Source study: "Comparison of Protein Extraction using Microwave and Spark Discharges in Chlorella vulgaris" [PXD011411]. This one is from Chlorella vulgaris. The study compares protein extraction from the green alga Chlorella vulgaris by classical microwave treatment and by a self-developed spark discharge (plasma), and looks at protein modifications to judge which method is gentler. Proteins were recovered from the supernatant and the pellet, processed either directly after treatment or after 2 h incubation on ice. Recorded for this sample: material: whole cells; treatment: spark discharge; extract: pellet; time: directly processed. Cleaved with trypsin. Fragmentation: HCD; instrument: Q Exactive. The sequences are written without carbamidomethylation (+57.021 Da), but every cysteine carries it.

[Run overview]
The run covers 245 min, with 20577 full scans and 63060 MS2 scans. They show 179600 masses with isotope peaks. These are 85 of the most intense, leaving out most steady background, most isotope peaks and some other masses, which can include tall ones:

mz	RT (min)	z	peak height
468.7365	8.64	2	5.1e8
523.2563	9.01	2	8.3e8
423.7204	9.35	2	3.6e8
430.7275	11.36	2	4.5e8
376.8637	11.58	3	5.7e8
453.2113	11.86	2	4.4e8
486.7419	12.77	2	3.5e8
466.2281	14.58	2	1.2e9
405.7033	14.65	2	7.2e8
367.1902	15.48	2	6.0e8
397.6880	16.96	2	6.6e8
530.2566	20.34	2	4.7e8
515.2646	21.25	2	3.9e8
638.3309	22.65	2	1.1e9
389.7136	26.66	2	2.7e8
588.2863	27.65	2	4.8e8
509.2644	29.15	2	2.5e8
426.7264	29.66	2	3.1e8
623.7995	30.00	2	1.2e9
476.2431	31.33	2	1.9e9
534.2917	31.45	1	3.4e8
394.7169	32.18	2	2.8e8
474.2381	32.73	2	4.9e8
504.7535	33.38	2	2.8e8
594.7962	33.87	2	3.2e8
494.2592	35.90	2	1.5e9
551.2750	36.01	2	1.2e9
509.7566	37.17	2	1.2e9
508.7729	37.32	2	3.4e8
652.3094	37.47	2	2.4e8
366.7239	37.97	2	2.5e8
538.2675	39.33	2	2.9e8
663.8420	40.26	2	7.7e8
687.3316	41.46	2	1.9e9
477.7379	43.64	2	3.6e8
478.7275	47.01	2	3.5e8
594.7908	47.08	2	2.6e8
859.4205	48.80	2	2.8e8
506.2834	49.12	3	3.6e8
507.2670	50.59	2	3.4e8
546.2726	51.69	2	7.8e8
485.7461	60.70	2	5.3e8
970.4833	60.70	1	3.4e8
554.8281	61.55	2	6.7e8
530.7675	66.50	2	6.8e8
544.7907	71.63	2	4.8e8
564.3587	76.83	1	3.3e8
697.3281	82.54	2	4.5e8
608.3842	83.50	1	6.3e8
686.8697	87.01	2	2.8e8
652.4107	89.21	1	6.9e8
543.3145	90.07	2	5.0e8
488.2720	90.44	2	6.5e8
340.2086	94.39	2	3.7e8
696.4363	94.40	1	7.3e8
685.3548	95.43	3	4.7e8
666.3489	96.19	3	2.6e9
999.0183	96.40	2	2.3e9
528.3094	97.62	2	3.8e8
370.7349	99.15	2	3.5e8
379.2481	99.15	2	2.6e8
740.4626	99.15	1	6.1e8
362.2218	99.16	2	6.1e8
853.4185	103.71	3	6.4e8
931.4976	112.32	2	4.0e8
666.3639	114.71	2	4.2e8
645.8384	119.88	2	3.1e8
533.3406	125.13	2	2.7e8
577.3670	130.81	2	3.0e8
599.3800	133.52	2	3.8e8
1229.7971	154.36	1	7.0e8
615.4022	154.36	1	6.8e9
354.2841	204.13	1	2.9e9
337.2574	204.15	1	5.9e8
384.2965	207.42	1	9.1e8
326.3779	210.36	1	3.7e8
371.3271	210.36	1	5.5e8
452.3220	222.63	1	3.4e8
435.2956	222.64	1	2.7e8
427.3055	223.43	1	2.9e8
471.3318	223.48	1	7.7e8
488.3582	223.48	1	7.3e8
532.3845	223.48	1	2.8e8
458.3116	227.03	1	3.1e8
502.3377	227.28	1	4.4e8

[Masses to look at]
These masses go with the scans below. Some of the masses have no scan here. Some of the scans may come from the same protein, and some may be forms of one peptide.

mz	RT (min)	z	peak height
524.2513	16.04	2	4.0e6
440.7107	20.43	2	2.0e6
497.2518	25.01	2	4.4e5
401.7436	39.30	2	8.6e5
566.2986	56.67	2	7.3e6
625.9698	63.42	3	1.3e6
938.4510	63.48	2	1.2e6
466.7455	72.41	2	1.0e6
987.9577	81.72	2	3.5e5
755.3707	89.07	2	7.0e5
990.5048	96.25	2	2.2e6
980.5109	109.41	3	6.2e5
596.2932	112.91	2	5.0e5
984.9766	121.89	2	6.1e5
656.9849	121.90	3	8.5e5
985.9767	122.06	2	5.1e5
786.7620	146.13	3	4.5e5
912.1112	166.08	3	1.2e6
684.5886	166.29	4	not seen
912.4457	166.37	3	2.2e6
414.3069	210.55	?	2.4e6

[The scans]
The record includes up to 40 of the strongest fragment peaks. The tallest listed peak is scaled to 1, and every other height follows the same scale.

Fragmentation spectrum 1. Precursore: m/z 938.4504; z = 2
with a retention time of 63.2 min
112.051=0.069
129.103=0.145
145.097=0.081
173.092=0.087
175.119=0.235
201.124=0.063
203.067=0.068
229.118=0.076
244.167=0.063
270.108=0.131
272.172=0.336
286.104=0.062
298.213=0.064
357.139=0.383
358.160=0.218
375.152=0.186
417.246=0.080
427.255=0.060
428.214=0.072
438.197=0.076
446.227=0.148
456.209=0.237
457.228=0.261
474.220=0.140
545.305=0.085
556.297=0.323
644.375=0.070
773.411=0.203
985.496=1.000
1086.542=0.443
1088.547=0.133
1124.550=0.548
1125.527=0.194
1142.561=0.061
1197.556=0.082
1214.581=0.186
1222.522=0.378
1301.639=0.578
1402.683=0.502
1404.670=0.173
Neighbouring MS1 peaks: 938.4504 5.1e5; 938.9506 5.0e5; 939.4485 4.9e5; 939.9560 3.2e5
Sequence: ATDSVTSQTPDEVQLER
Confidence in the match: high, 99%
Competing matches: -
Fragment ions: y_1+ = 175.119, y_3+ = 417.246, y_4+ = 545.305, y_5+ = 644.375, y_6+ = 773.411, y_8+ = 985.496, y_9+ = 1086.542, y_11+ = 1301.639, y_12+ = 1402.683, b_2+ = 173.092, b_4+ = 375.152, b_5+ = 474.220, b_3-H2O+ = 270.108, b_4-H2O+ = 357.139, b_5-H2O+ = 456.209, a_2+ = 145.097, a_5+ = 446.227, int(VT) = 201.124, int(DS) = 203.067, int(EV) = 229.118

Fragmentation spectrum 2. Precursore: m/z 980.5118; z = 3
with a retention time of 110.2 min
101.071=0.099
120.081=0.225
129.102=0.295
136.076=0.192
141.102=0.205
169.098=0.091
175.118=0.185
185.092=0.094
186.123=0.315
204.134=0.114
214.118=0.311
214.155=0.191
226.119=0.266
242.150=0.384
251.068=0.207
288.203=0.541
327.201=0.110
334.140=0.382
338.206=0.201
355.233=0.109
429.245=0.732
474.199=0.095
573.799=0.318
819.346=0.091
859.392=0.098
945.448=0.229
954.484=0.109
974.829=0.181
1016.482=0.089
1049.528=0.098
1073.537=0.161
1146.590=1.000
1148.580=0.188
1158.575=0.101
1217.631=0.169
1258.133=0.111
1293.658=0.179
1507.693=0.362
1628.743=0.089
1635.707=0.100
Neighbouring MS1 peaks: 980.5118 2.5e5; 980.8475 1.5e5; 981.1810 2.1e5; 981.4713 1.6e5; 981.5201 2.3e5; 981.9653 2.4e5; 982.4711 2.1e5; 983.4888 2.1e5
Sequence: QLLAAQGLIAAPERPPDEDGPGGSGLPGAGK
Confidence in the match: fairly high, 90%
Competing matches: -
Fragment ions: y_2+ = 204.134, y_5+ = 429.245, y_12+ = 954.484, y_17+ = 1507.693, y_20++ = 945.448, y_22++ = 1016.482, b_2+ = 242.150, b_3+ = 355.233, y_1-H2O+ = 129.102, y_2-H2O+ = 186.123, b_3-NH3+ = 338.206, a_1+ = 101.071, a_2+ = 214.155, parent-NH3+++ = 974.829, int(PGA) = 226.119

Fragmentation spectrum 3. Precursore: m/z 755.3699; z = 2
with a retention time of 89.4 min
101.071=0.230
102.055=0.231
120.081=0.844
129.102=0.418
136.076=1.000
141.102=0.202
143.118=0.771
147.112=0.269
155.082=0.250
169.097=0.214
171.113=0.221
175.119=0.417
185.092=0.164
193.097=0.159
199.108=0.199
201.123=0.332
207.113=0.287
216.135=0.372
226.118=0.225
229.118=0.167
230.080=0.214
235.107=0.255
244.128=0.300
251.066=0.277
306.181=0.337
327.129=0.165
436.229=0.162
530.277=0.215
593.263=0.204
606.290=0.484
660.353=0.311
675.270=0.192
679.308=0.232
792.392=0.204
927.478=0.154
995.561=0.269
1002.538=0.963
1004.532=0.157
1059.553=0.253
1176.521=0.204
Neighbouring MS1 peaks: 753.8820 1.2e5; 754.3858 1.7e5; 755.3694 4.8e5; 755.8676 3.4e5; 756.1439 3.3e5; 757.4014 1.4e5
Sequence: YADGTPLIQDFNR
Confidence in the match: high, 99%
Competing matches: -
Fragment ions: y_1+ = 175.119, y_3+ = 436.229, y_5+ = 679.308, y_6+ = 792.392, y_8+ = 1002.538, b_2+ = 235.107, a_2+ = 207.113, Q immonium = 101.071, F immonium = 120.081, Y immonium = 136.076

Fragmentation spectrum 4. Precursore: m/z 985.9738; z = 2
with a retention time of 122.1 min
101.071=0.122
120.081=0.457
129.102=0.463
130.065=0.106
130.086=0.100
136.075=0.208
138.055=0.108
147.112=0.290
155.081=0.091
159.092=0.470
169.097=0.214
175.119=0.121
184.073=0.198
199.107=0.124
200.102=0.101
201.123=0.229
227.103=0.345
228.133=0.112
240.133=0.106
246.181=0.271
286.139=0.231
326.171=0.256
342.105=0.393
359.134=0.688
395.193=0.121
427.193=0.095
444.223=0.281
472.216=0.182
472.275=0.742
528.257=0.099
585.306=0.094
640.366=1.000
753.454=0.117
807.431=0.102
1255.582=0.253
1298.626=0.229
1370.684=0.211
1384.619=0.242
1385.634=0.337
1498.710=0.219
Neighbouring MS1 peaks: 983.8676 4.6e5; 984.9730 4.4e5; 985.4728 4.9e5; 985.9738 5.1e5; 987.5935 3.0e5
Sequence: WGDLLEDEEELPAPEVK as its M+2 isotope
Confidence in the match: high, 99%
Competing matches: -
Fragment ions: y_1+ = 147.112, y_2+ = 246.181, y_4+ = 472.275, y_6+ = 640.366, y_7+ = 753.454, b_3+ = 359.134, b_4+ = 472.216, b_5+ = 585.306, y_1-H2O+ = 129.102, y_1-NH3+ = 130.086, a_4+ = 444.223, int(PA) = 169.097, int(PE-CO) = 199.107, int(PE) = 227.103, int(GDL) = 286.139, int(PEV) = 326.171, int(PAPE) = 395.193, W immonium = 159.092

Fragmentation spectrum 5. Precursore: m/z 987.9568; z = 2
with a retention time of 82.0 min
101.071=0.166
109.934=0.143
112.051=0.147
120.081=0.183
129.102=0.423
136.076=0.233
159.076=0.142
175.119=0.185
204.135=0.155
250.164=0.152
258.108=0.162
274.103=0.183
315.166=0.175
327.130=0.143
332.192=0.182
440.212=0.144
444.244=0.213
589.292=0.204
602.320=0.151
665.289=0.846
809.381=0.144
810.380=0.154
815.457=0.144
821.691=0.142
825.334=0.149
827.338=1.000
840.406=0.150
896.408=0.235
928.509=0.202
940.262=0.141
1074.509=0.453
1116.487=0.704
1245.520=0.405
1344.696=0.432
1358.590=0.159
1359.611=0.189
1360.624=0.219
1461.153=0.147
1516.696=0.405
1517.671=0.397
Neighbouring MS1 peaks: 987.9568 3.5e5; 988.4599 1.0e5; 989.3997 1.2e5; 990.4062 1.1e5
Sequence: ASEGLGTLEGYSGYGAEQGK as its M+1 isotope
Confidence in the match: fairly high, 90%
Competing matches: -
Fragment ions: y_2+ = 204.135, y_3+ = 332.192, y_6+ = 589.292, y_8+ = 809.381, y_9+ = 896.408, y_11+ = 1116.487, y_12+ = 1245.520, y_15+ = 1516.696, b_2+ = 159.076, y_1-H2O+ = 129.102, y_3-NH3+ = 315.166, b_4-H2O+ = 327.130, b_5-H2O+ = 440.212, b_9-H2O+ = 840.406, int(GAE) = 258.108, int(SEG) = 274.103, Q immonium = 101.071, Y immonium = 136.076, y_8+ isotope = 810.380

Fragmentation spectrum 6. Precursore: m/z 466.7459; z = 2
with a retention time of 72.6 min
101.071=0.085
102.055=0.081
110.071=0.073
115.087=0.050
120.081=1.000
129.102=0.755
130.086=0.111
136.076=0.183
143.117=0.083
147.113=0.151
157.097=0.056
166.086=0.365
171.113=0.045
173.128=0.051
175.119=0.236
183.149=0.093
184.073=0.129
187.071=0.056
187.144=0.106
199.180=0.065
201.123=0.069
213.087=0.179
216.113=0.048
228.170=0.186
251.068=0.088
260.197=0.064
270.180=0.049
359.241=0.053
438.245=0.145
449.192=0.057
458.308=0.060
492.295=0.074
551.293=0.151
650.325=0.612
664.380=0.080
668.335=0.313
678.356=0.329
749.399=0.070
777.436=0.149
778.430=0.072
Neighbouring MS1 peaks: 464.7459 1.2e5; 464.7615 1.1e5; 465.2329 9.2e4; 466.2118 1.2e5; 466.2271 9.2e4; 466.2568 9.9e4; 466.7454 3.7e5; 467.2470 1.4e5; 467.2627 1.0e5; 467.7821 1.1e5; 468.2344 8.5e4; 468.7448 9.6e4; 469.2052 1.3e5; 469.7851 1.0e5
Sequence: EGIRPDVF
Confidence in the match: low, 60%
Competing matches: -
Fragment ions: y_1+ = 166.086, b_2+ = 187.071, b_6+ = 668.335, b_4-H2O+ = 438.245, b_6-H2O+ = 650.325, b_7-H2O+ = 749.399, a_1+ = 102.055, F immonium = 120.081

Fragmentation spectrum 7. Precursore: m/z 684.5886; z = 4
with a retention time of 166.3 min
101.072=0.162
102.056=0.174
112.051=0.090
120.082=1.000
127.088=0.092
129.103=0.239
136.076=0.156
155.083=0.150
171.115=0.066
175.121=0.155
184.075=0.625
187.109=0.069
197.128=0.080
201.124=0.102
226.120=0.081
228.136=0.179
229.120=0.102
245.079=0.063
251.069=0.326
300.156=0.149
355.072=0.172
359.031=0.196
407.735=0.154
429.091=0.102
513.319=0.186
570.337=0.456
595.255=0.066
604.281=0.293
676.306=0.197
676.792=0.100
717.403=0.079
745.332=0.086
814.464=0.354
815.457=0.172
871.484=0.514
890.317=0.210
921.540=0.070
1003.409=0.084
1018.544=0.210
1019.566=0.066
Sequence: VSNLSEDVTEDDLADLFGPFGPIQR as its M+1 isotope
Confidence in the match: fairly high, 90%
Competing matches: -
Fragment ions: y_1+ = 175.121, y_4+ = 513.319, y_5+ = 570.337, y_6+ = 717.403, y_7+ = 814.464, y_7++ = 407.735, y_8+ = 871.484, y_9+ = 1018.544, b_2+ = 187.109, b_7+ = 745.332, int(GP-CO) = 127.088, int(GP) = 155.083, int(LS) = 201.124, int(NL) = 228.136, int(DL) = 229.120, int(ED) = 245.079, int(DLA) = 300.156, Q immonium = 101.072, E immonium = 102.056, F immonium = 120.082

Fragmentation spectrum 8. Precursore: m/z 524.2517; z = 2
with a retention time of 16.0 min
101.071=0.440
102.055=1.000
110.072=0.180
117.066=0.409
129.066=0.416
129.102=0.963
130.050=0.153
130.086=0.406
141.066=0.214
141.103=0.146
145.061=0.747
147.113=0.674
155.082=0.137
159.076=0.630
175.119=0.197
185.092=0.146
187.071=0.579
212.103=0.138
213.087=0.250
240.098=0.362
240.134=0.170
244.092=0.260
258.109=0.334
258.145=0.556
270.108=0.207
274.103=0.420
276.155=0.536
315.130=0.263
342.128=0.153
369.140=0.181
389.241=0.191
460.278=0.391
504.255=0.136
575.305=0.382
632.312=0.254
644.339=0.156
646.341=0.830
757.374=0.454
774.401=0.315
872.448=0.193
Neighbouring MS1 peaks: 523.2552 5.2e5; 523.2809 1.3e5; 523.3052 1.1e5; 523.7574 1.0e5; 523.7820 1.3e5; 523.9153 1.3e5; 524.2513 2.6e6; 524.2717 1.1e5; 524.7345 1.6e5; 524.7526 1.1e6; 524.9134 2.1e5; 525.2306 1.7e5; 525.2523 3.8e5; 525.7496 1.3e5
Sequence: SGEQADAIEK
Confidence in the match: high, 99%
Competing matches: -
Fragment ions: y_1+ = 147.113, y_2+ = 276.155, y_3+ = 389.241, y_4+ = 460.278, y_5+ = 575.305, y_6+ = 646.341, y_7+ = 774.401, b_2+ = 145.061, b_3+ = 274.103, y_1-H2O+ = 129.102, y_1-NH3+ = 130.086, y_2-H2O+ = 258.145, y_7-NH3+ = 757.374, a_2+ = 117.066, int(GE-CO) = 159.076, int(GE) = 187.071, int(EQ-H2O) = 240.098, int(EQ) = 258.109, int(GEQ) = 315.130, Q immonium = 101.071, E immonium = 102.055

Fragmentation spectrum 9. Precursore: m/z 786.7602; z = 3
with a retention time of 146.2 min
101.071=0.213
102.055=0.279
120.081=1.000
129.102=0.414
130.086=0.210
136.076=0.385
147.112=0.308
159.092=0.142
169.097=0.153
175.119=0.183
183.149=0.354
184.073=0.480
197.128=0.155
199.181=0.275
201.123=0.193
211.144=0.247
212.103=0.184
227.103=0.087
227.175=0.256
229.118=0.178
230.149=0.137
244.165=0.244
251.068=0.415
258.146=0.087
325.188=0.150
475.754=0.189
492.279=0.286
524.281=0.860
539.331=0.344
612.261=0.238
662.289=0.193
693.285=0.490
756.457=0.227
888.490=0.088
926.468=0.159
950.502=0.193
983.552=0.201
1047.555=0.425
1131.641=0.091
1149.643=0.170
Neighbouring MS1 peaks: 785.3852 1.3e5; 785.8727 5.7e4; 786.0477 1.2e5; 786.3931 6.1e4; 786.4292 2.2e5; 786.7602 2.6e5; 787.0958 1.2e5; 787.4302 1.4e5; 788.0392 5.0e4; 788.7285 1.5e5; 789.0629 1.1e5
Sequence: IISLGIGDTTEPIPPFIVEAM[Oxidation]K as its M+1 isotope
Confidence in the match: low, 55%
Competing matches: -
Fragment ions: y_1+ = 147.112, y_8+ = 950.502, y_8++ = 475.754, y_9+ = 1047.555, y_9++ = 524.281, b_2+ = 227.175, y_1-H2O+ = 129.102, y_1-NH3+ = 130.086, y_2-CH4SO+ = 230.149, y_9-CH4SO+ = 983.552, y_9-CH4SO++ = 492.279, a_2+ = 199.181, int(SLG) = 258.146, E immonium = 102.055, F immonium = 120.081

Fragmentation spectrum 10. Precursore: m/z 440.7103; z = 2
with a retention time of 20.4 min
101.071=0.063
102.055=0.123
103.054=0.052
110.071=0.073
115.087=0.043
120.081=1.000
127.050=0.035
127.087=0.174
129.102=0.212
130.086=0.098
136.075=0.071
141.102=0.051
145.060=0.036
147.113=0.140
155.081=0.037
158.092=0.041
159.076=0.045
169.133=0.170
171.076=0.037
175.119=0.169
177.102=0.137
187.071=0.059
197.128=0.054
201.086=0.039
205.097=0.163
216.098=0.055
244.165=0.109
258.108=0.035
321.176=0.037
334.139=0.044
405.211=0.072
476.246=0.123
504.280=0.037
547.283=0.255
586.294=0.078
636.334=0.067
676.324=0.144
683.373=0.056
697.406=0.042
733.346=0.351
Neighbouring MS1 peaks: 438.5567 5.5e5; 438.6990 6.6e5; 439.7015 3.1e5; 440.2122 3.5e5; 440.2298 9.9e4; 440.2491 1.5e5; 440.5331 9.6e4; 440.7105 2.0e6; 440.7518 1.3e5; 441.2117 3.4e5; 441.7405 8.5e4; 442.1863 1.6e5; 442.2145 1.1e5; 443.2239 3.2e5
Sequence: FGEAATER
Confidence in the match: high, 99%
Competing matches: -
Fragment ions: y_1+ = 175.119, y_3+ = 405.211, y_4+ = 476.246, y_5+ = 547.283, y_6+ = 676.324, y_7+ = 733.346, b_2+ = 205.097, b_3+ = 334.139, y_1-NH3+ = 158.092, a_2+ = 177.102, int(GE-CO) = 159.076, int(GE) = 187.071, int(EA) = 201.086, int(GEA) = 258.108, E immonium = 102.055, F immonium = 120.081

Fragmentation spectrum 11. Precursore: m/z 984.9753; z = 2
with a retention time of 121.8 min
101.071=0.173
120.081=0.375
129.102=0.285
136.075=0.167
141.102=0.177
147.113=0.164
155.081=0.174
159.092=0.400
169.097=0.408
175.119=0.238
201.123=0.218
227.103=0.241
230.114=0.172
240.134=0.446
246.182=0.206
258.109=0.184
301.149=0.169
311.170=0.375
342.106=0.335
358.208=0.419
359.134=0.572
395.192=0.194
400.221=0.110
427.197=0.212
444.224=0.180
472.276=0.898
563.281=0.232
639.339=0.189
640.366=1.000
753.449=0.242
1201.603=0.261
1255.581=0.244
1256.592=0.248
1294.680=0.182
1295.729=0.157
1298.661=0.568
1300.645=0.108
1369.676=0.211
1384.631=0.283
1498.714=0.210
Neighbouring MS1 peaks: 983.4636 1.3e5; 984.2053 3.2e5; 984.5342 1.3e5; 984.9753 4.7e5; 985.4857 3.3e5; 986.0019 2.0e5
Sequence: WGDLLEDEEELPAPEVK
Confidence in the match: high, 99%
Competing matches: -
Fragment ions: y_1+ = 147.113, y_2+ = 246.182, y_4+ = 472.276, y_6+ = 640.366, y_7+ = 753.449, y_12+ = 1384.631, b_3+ = 359.134, y_1-H2O+ = 129.102, int(PAPE) = 395.192, W immonium = 159.092

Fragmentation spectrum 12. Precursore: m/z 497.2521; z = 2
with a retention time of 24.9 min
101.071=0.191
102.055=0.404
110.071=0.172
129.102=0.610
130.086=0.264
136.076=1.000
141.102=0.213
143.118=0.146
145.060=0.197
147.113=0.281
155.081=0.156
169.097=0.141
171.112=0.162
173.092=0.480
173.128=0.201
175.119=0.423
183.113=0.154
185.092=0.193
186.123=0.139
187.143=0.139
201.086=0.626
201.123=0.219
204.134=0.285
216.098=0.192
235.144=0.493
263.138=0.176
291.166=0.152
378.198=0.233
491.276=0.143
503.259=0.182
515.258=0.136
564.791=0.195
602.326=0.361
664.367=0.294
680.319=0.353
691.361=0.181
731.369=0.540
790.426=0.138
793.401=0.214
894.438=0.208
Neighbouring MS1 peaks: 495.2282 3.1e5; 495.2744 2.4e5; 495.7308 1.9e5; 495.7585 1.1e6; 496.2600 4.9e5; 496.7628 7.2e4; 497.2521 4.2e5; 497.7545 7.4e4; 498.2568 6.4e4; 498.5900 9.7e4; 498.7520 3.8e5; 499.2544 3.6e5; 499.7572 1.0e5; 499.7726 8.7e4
Sequence: VYEVAQER
Confidence in the match: high, 99%
Competing matches: -
Fragment ions: y_1+ = 175.119, y_4+ = 503.259, y_5+ = 602.326, y_6+ = 731.369, y_7+ = 894.438, b_2+ = 263.138, a_2+ = 235.144, Q immonium = 101.071, E immonium = 102.055, Y immonium = 136.076

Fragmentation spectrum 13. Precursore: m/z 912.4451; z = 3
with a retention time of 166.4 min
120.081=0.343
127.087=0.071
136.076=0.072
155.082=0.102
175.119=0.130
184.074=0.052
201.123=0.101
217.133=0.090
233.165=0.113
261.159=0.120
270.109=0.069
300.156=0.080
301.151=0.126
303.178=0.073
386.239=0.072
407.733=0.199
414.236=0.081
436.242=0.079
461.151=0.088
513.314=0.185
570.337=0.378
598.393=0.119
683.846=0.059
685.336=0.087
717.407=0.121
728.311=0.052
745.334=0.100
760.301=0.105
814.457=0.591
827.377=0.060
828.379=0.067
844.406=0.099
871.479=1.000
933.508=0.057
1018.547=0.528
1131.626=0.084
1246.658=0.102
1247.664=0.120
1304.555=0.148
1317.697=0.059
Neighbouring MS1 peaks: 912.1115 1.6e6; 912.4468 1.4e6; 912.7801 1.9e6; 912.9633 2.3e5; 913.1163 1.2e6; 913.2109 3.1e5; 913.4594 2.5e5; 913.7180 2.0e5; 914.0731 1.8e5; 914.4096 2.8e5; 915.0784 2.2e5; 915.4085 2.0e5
Sequence: VSNLSEDVTEDDLADLFGPFGPIQR as its M+1 isotope
Confidence in the match: high, 99%
Competing matches: -
Fragment ions: y_1+ = 175.119, y_2+ = 303.178, y_4+ = 513.314, y_5+ = 570.337, y_6+ = 717.407, y_7+ = 814.457, y_7++ = 407.733, y_8+ = 871.479, y_8++ = 436.242, y_9+ = 1018.547, y_10+ = 1131.626, y_11+ = 1246.658, y_12+ = 1317.697, b_3+ = 301.151, b_4+ = 414.236, b_7+ = 745.334, b_8+ = 844.406, b_12+ = 1304.555, b_7-NH3+ = 728.311, b_8-NH3+ = 827.377, a_4+ = 386.239, int(GP-CO) = 127.087, int(GP) = 155.082, int(LS) = 201.123, int(LF-CO) = 233.165, int(LF) = 261.159, int(DLA) = 300.156, int(TEDD) = 461.151, F immonium = 120.081, b_8-NH3+ isotope = 828.379, y_11+ isotope = 1247.664

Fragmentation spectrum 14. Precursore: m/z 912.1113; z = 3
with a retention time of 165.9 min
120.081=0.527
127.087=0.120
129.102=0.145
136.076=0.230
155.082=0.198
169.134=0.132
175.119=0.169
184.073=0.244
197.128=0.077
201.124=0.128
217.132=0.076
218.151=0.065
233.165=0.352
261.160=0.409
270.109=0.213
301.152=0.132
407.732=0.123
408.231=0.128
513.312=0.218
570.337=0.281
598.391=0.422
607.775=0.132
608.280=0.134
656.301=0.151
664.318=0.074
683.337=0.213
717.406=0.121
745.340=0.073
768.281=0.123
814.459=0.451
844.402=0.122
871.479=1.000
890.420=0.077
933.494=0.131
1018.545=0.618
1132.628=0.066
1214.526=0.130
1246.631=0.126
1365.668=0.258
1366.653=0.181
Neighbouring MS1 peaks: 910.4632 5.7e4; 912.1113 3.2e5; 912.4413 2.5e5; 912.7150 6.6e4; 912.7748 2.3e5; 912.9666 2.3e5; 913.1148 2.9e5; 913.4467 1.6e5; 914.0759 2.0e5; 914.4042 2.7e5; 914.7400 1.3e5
Sequence: VSNLSEDVTEDDLADLFGPFGPIQR
Confidence in the match: fairly high, 90%
Competing matches: -
Fragment ions: y_1+ = 175.119, y_4+ = 513.312, y_5+ = 570.337, y_6+ = 717.406, y_7+ = 814.459, y_7++ = 407.732, y_8+ = 871.479, y_9+ = 1018.545, b_3+ = 301.152, b_7+ = 745.340, b_8+ = 844.402, int(GP-CO) = 127.087, int(GP) = 155.082, int(LS) = 201.124, int(LF-CO) = 233.165, int(LF) = 261.160, F immonium = 120.081, y_7++ isotope = 408.231

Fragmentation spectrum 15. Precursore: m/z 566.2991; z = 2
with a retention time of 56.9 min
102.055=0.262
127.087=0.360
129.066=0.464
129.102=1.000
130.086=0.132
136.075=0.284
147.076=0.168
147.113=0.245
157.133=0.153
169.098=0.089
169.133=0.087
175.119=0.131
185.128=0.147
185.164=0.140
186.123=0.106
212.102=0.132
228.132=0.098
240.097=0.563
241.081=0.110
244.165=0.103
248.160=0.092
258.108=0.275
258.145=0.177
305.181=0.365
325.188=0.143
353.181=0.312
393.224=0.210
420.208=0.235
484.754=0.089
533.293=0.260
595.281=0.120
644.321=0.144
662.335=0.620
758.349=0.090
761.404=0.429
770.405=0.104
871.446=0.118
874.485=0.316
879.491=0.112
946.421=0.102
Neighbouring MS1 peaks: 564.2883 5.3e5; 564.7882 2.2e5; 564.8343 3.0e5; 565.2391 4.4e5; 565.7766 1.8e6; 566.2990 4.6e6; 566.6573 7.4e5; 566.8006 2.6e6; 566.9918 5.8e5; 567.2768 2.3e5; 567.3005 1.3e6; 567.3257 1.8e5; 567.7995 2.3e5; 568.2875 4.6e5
Sequence: EQLVEIDGTK
Confidence in the match: high, 99%
Competing matches: -
Fragment ions: y_1+ = 147.113, y_2+ = 248.160, y_3+ = 305.181, y_4+ = 420.208, y_5+ = 533.293, y_6+ = 662.335, y_7+ = 761.404, y_8+ = 874.485, b_2+ = 258.108, y_1-H2O+ = 129.102, y_1-NH3+ = 130.086, y_5-H2O++ = 258.145, y_6-H2O+ = 644.321, b_2-H2O+ = 240.097, b_2-NH3+ = 241.081, b_3-H2O+ = 353.181, a_1+ = 102.055

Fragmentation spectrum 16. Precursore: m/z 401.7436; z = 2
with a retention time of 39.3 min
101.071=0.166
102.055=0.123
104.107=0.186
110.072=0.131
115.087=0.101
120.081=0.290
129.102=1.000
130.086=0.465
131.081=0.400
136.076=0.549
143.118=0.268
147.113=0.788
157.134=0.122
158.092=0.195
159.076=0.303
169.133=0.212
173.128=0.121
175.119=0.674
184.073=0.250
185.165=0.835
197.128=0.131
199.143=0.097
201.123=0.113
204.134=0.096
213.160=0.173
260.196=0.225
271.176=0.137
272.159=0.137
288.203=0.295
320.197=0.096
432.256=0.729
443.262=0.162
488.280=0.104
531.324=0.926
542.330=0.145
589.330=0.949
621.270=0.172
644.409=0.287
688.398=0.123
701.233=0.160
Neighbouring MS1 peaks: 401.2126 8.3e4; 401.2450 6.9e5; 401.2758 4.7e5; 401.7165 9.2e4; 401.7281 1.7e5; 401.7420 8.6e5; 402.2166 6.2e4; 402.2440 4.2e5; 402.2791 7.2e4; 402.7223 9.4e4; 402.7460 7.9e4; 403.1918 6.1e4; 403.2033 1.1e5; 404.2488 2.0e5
Sequence: SAIVGSLR
Confidence in the match: fairly high, 85%
Competing matches: -
Fragment ions: y_1+ = 175.119, y_2+ = 288.203, y_4+ = 432.256, y_5+ = 531.324, y_6+ = 644.409, b_2+ = 159.076, b_3+ = 272.159, y_1-NH3+ = 158.092, y_2-NH3+ = 271.176, a_2+ = 131.081

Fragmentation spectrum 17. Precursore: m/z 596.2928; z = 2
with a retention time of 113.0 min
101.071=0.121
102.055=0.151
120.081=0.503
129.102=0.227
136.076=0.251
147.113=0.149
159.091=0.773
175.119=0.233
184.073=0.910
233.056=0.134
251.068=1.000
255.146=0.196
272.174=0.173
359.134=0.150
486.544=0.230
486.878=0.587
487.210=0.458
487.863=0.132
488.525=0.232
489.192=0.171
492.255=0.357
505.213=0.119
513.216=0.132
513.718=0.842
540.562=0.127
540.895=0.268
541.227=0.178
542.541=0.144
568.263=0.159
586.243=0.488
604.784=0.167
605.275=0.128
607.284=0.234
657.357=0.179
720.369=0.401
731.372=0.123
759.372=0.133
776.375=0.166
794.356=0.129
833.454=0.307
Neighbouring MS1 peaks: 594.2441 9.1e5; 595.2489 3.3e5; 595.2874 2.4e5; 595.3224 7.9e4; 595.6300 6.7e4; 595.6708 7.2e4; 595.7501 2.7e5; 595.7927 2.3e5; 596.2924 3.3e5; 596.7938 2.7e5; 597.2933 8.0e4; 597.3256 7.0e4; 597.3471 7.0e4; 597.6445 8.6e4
Sequence: N[Deamidated]GWLLDGYPR
Confidence in the match: fairly high, 95%
Competing matches: -
Fragment ions: y_1+ = 175.119, y_2+ = 272.174, y_4+ = 492.255, y_5+ = 607.284, y_6+ = 720.369, y_7+ = 833.454, b_3+ = 359.134, y_2-NH3+ = 255.146, Y immonium = 136.076, W immonium = 159.091

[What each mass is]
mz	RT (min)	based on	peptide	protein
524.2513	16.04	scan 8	SGEQADAIEK	adenylate kinase (A0A9D4TTV2)
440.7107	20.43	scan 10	FGEAATER	Eukaryotic translation initiation factor 3 subunit G (A0A9D4TYA9)
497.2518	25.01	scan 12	VYEVAQER	Eukaryotic translation initiation factor 3 subunit G (A0A9D4TYA9)
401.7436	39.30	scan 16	SAIVGSLR	Eukaryotic translation initiation factor 3 subunit G (A0A9D4TYA9)
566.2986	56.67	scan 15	EQLVEIDGTK	adenylate kinase (A0A9D4TTV2)
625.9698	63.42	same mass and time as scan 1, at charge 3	ATDSVTSQTPDEVQLER	Eukaryotic translation initiation factor 3 subunit G (A0A9D4TYA9)
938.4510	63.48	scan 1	ATDSVTSQTPDEVQLER	Eukaryotic translation initiation factor 3 subunit G (A0A9D4TYA9)
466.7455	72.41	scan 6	EGIRPDVF (uncertain)	adenylate kinase (A0A9D4TTV2), if the peptide is right
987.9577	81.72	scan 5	ASEGLGTLEGYSGYGAEQGK as its M+1 isotope	Aminotransferase class I/classII large domain-containing protein (A0A9D4TGF4)
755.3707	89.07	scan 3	YADGTPLIQDFNR	Aminotransferase class I/classII large domain-containing protein (A0A9D4TGF4)
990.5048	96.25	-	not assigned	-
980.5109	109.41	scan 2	QLLAAQGLIAAPERPPDEDGPGGSGLPGAGK	Eukaryotic translation initiation factor 3 subunit G (A0A9D4TYA9)
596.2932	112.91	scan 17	N[Deamidated]GWLLDGYPR	adenylate kinase (A0A9D4TTV2)
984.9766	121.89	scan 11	WGDLLEDEEELPAPEVK	Eukaryotic translation initiation factor 3 subunit G (A0A9D4TYA9)
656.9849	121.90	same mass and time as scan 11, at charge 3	WGDLLEDEEELPAPEVK	Eukaryotic translation initiation factor 3 subunit G (A0A9D4TYA9)
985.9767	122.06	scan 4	WGDLLEDEEELPAPEVK as its M+2 isotope	Eukaryotic translation initiation factor 3 subunit G (A0A9D4TYA9)
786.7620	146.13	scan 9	IISLGIGDTTEPIPPFIVEAM[Oxidation]K as its M+1 isotope (uncertain)	Aminotransferase class I/classII large domain-containing protein (A0A9D4TGF4), if the peptide is right
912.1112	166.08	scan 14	VSNLSEDVTEDDLADLFGPFGPIQR	Eukaryotic translation initiation factor 3 subunit G (A0A9D4TYA9)
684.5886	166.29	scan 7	VSNLSEDVTEDDLADLFGPFGPIQR as its M+1 isotope	Eukaryotic translation initiation factor 3 subunit G (A0A9D4TYA9)
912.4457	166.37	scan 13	VSNLSEDVTEDDLADLFGPFGPIQR as its M+1 isotope	Eukaryotic translation initiation factor 3 subunit G (A0A9D4TYA9)
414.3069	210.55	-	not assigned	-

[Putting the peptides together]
- Scans 1, 2, 4, 7, 10, 11, 12, 13, 14 and 16: 7 peptides of Eukaryotic translation initiation factor 3 subunit G (D9Q98_000426, A0A9D4TYA9). These scans cover residues 7-23, 60-67, 74-98, 125-132, 143-173 and 208-232 of its 287 residues.
- Scans 3 and 5: 2 peptides of Aminotransferase class I/classII large domain-containing protein (D9Q98_008372, A0A9D4TGF4). These scans cover residues 99-118 and 307-319 of its 446 residues. Scan 9 may belong here too.
- Scans 8, 15 and 17: 3 peptides of adenylate kinase (D9Q98_002609, A0A9D4TTV2). These scans cover residues 20-39 and 120-129 of its 153 residues. Scan 6 may belong here too.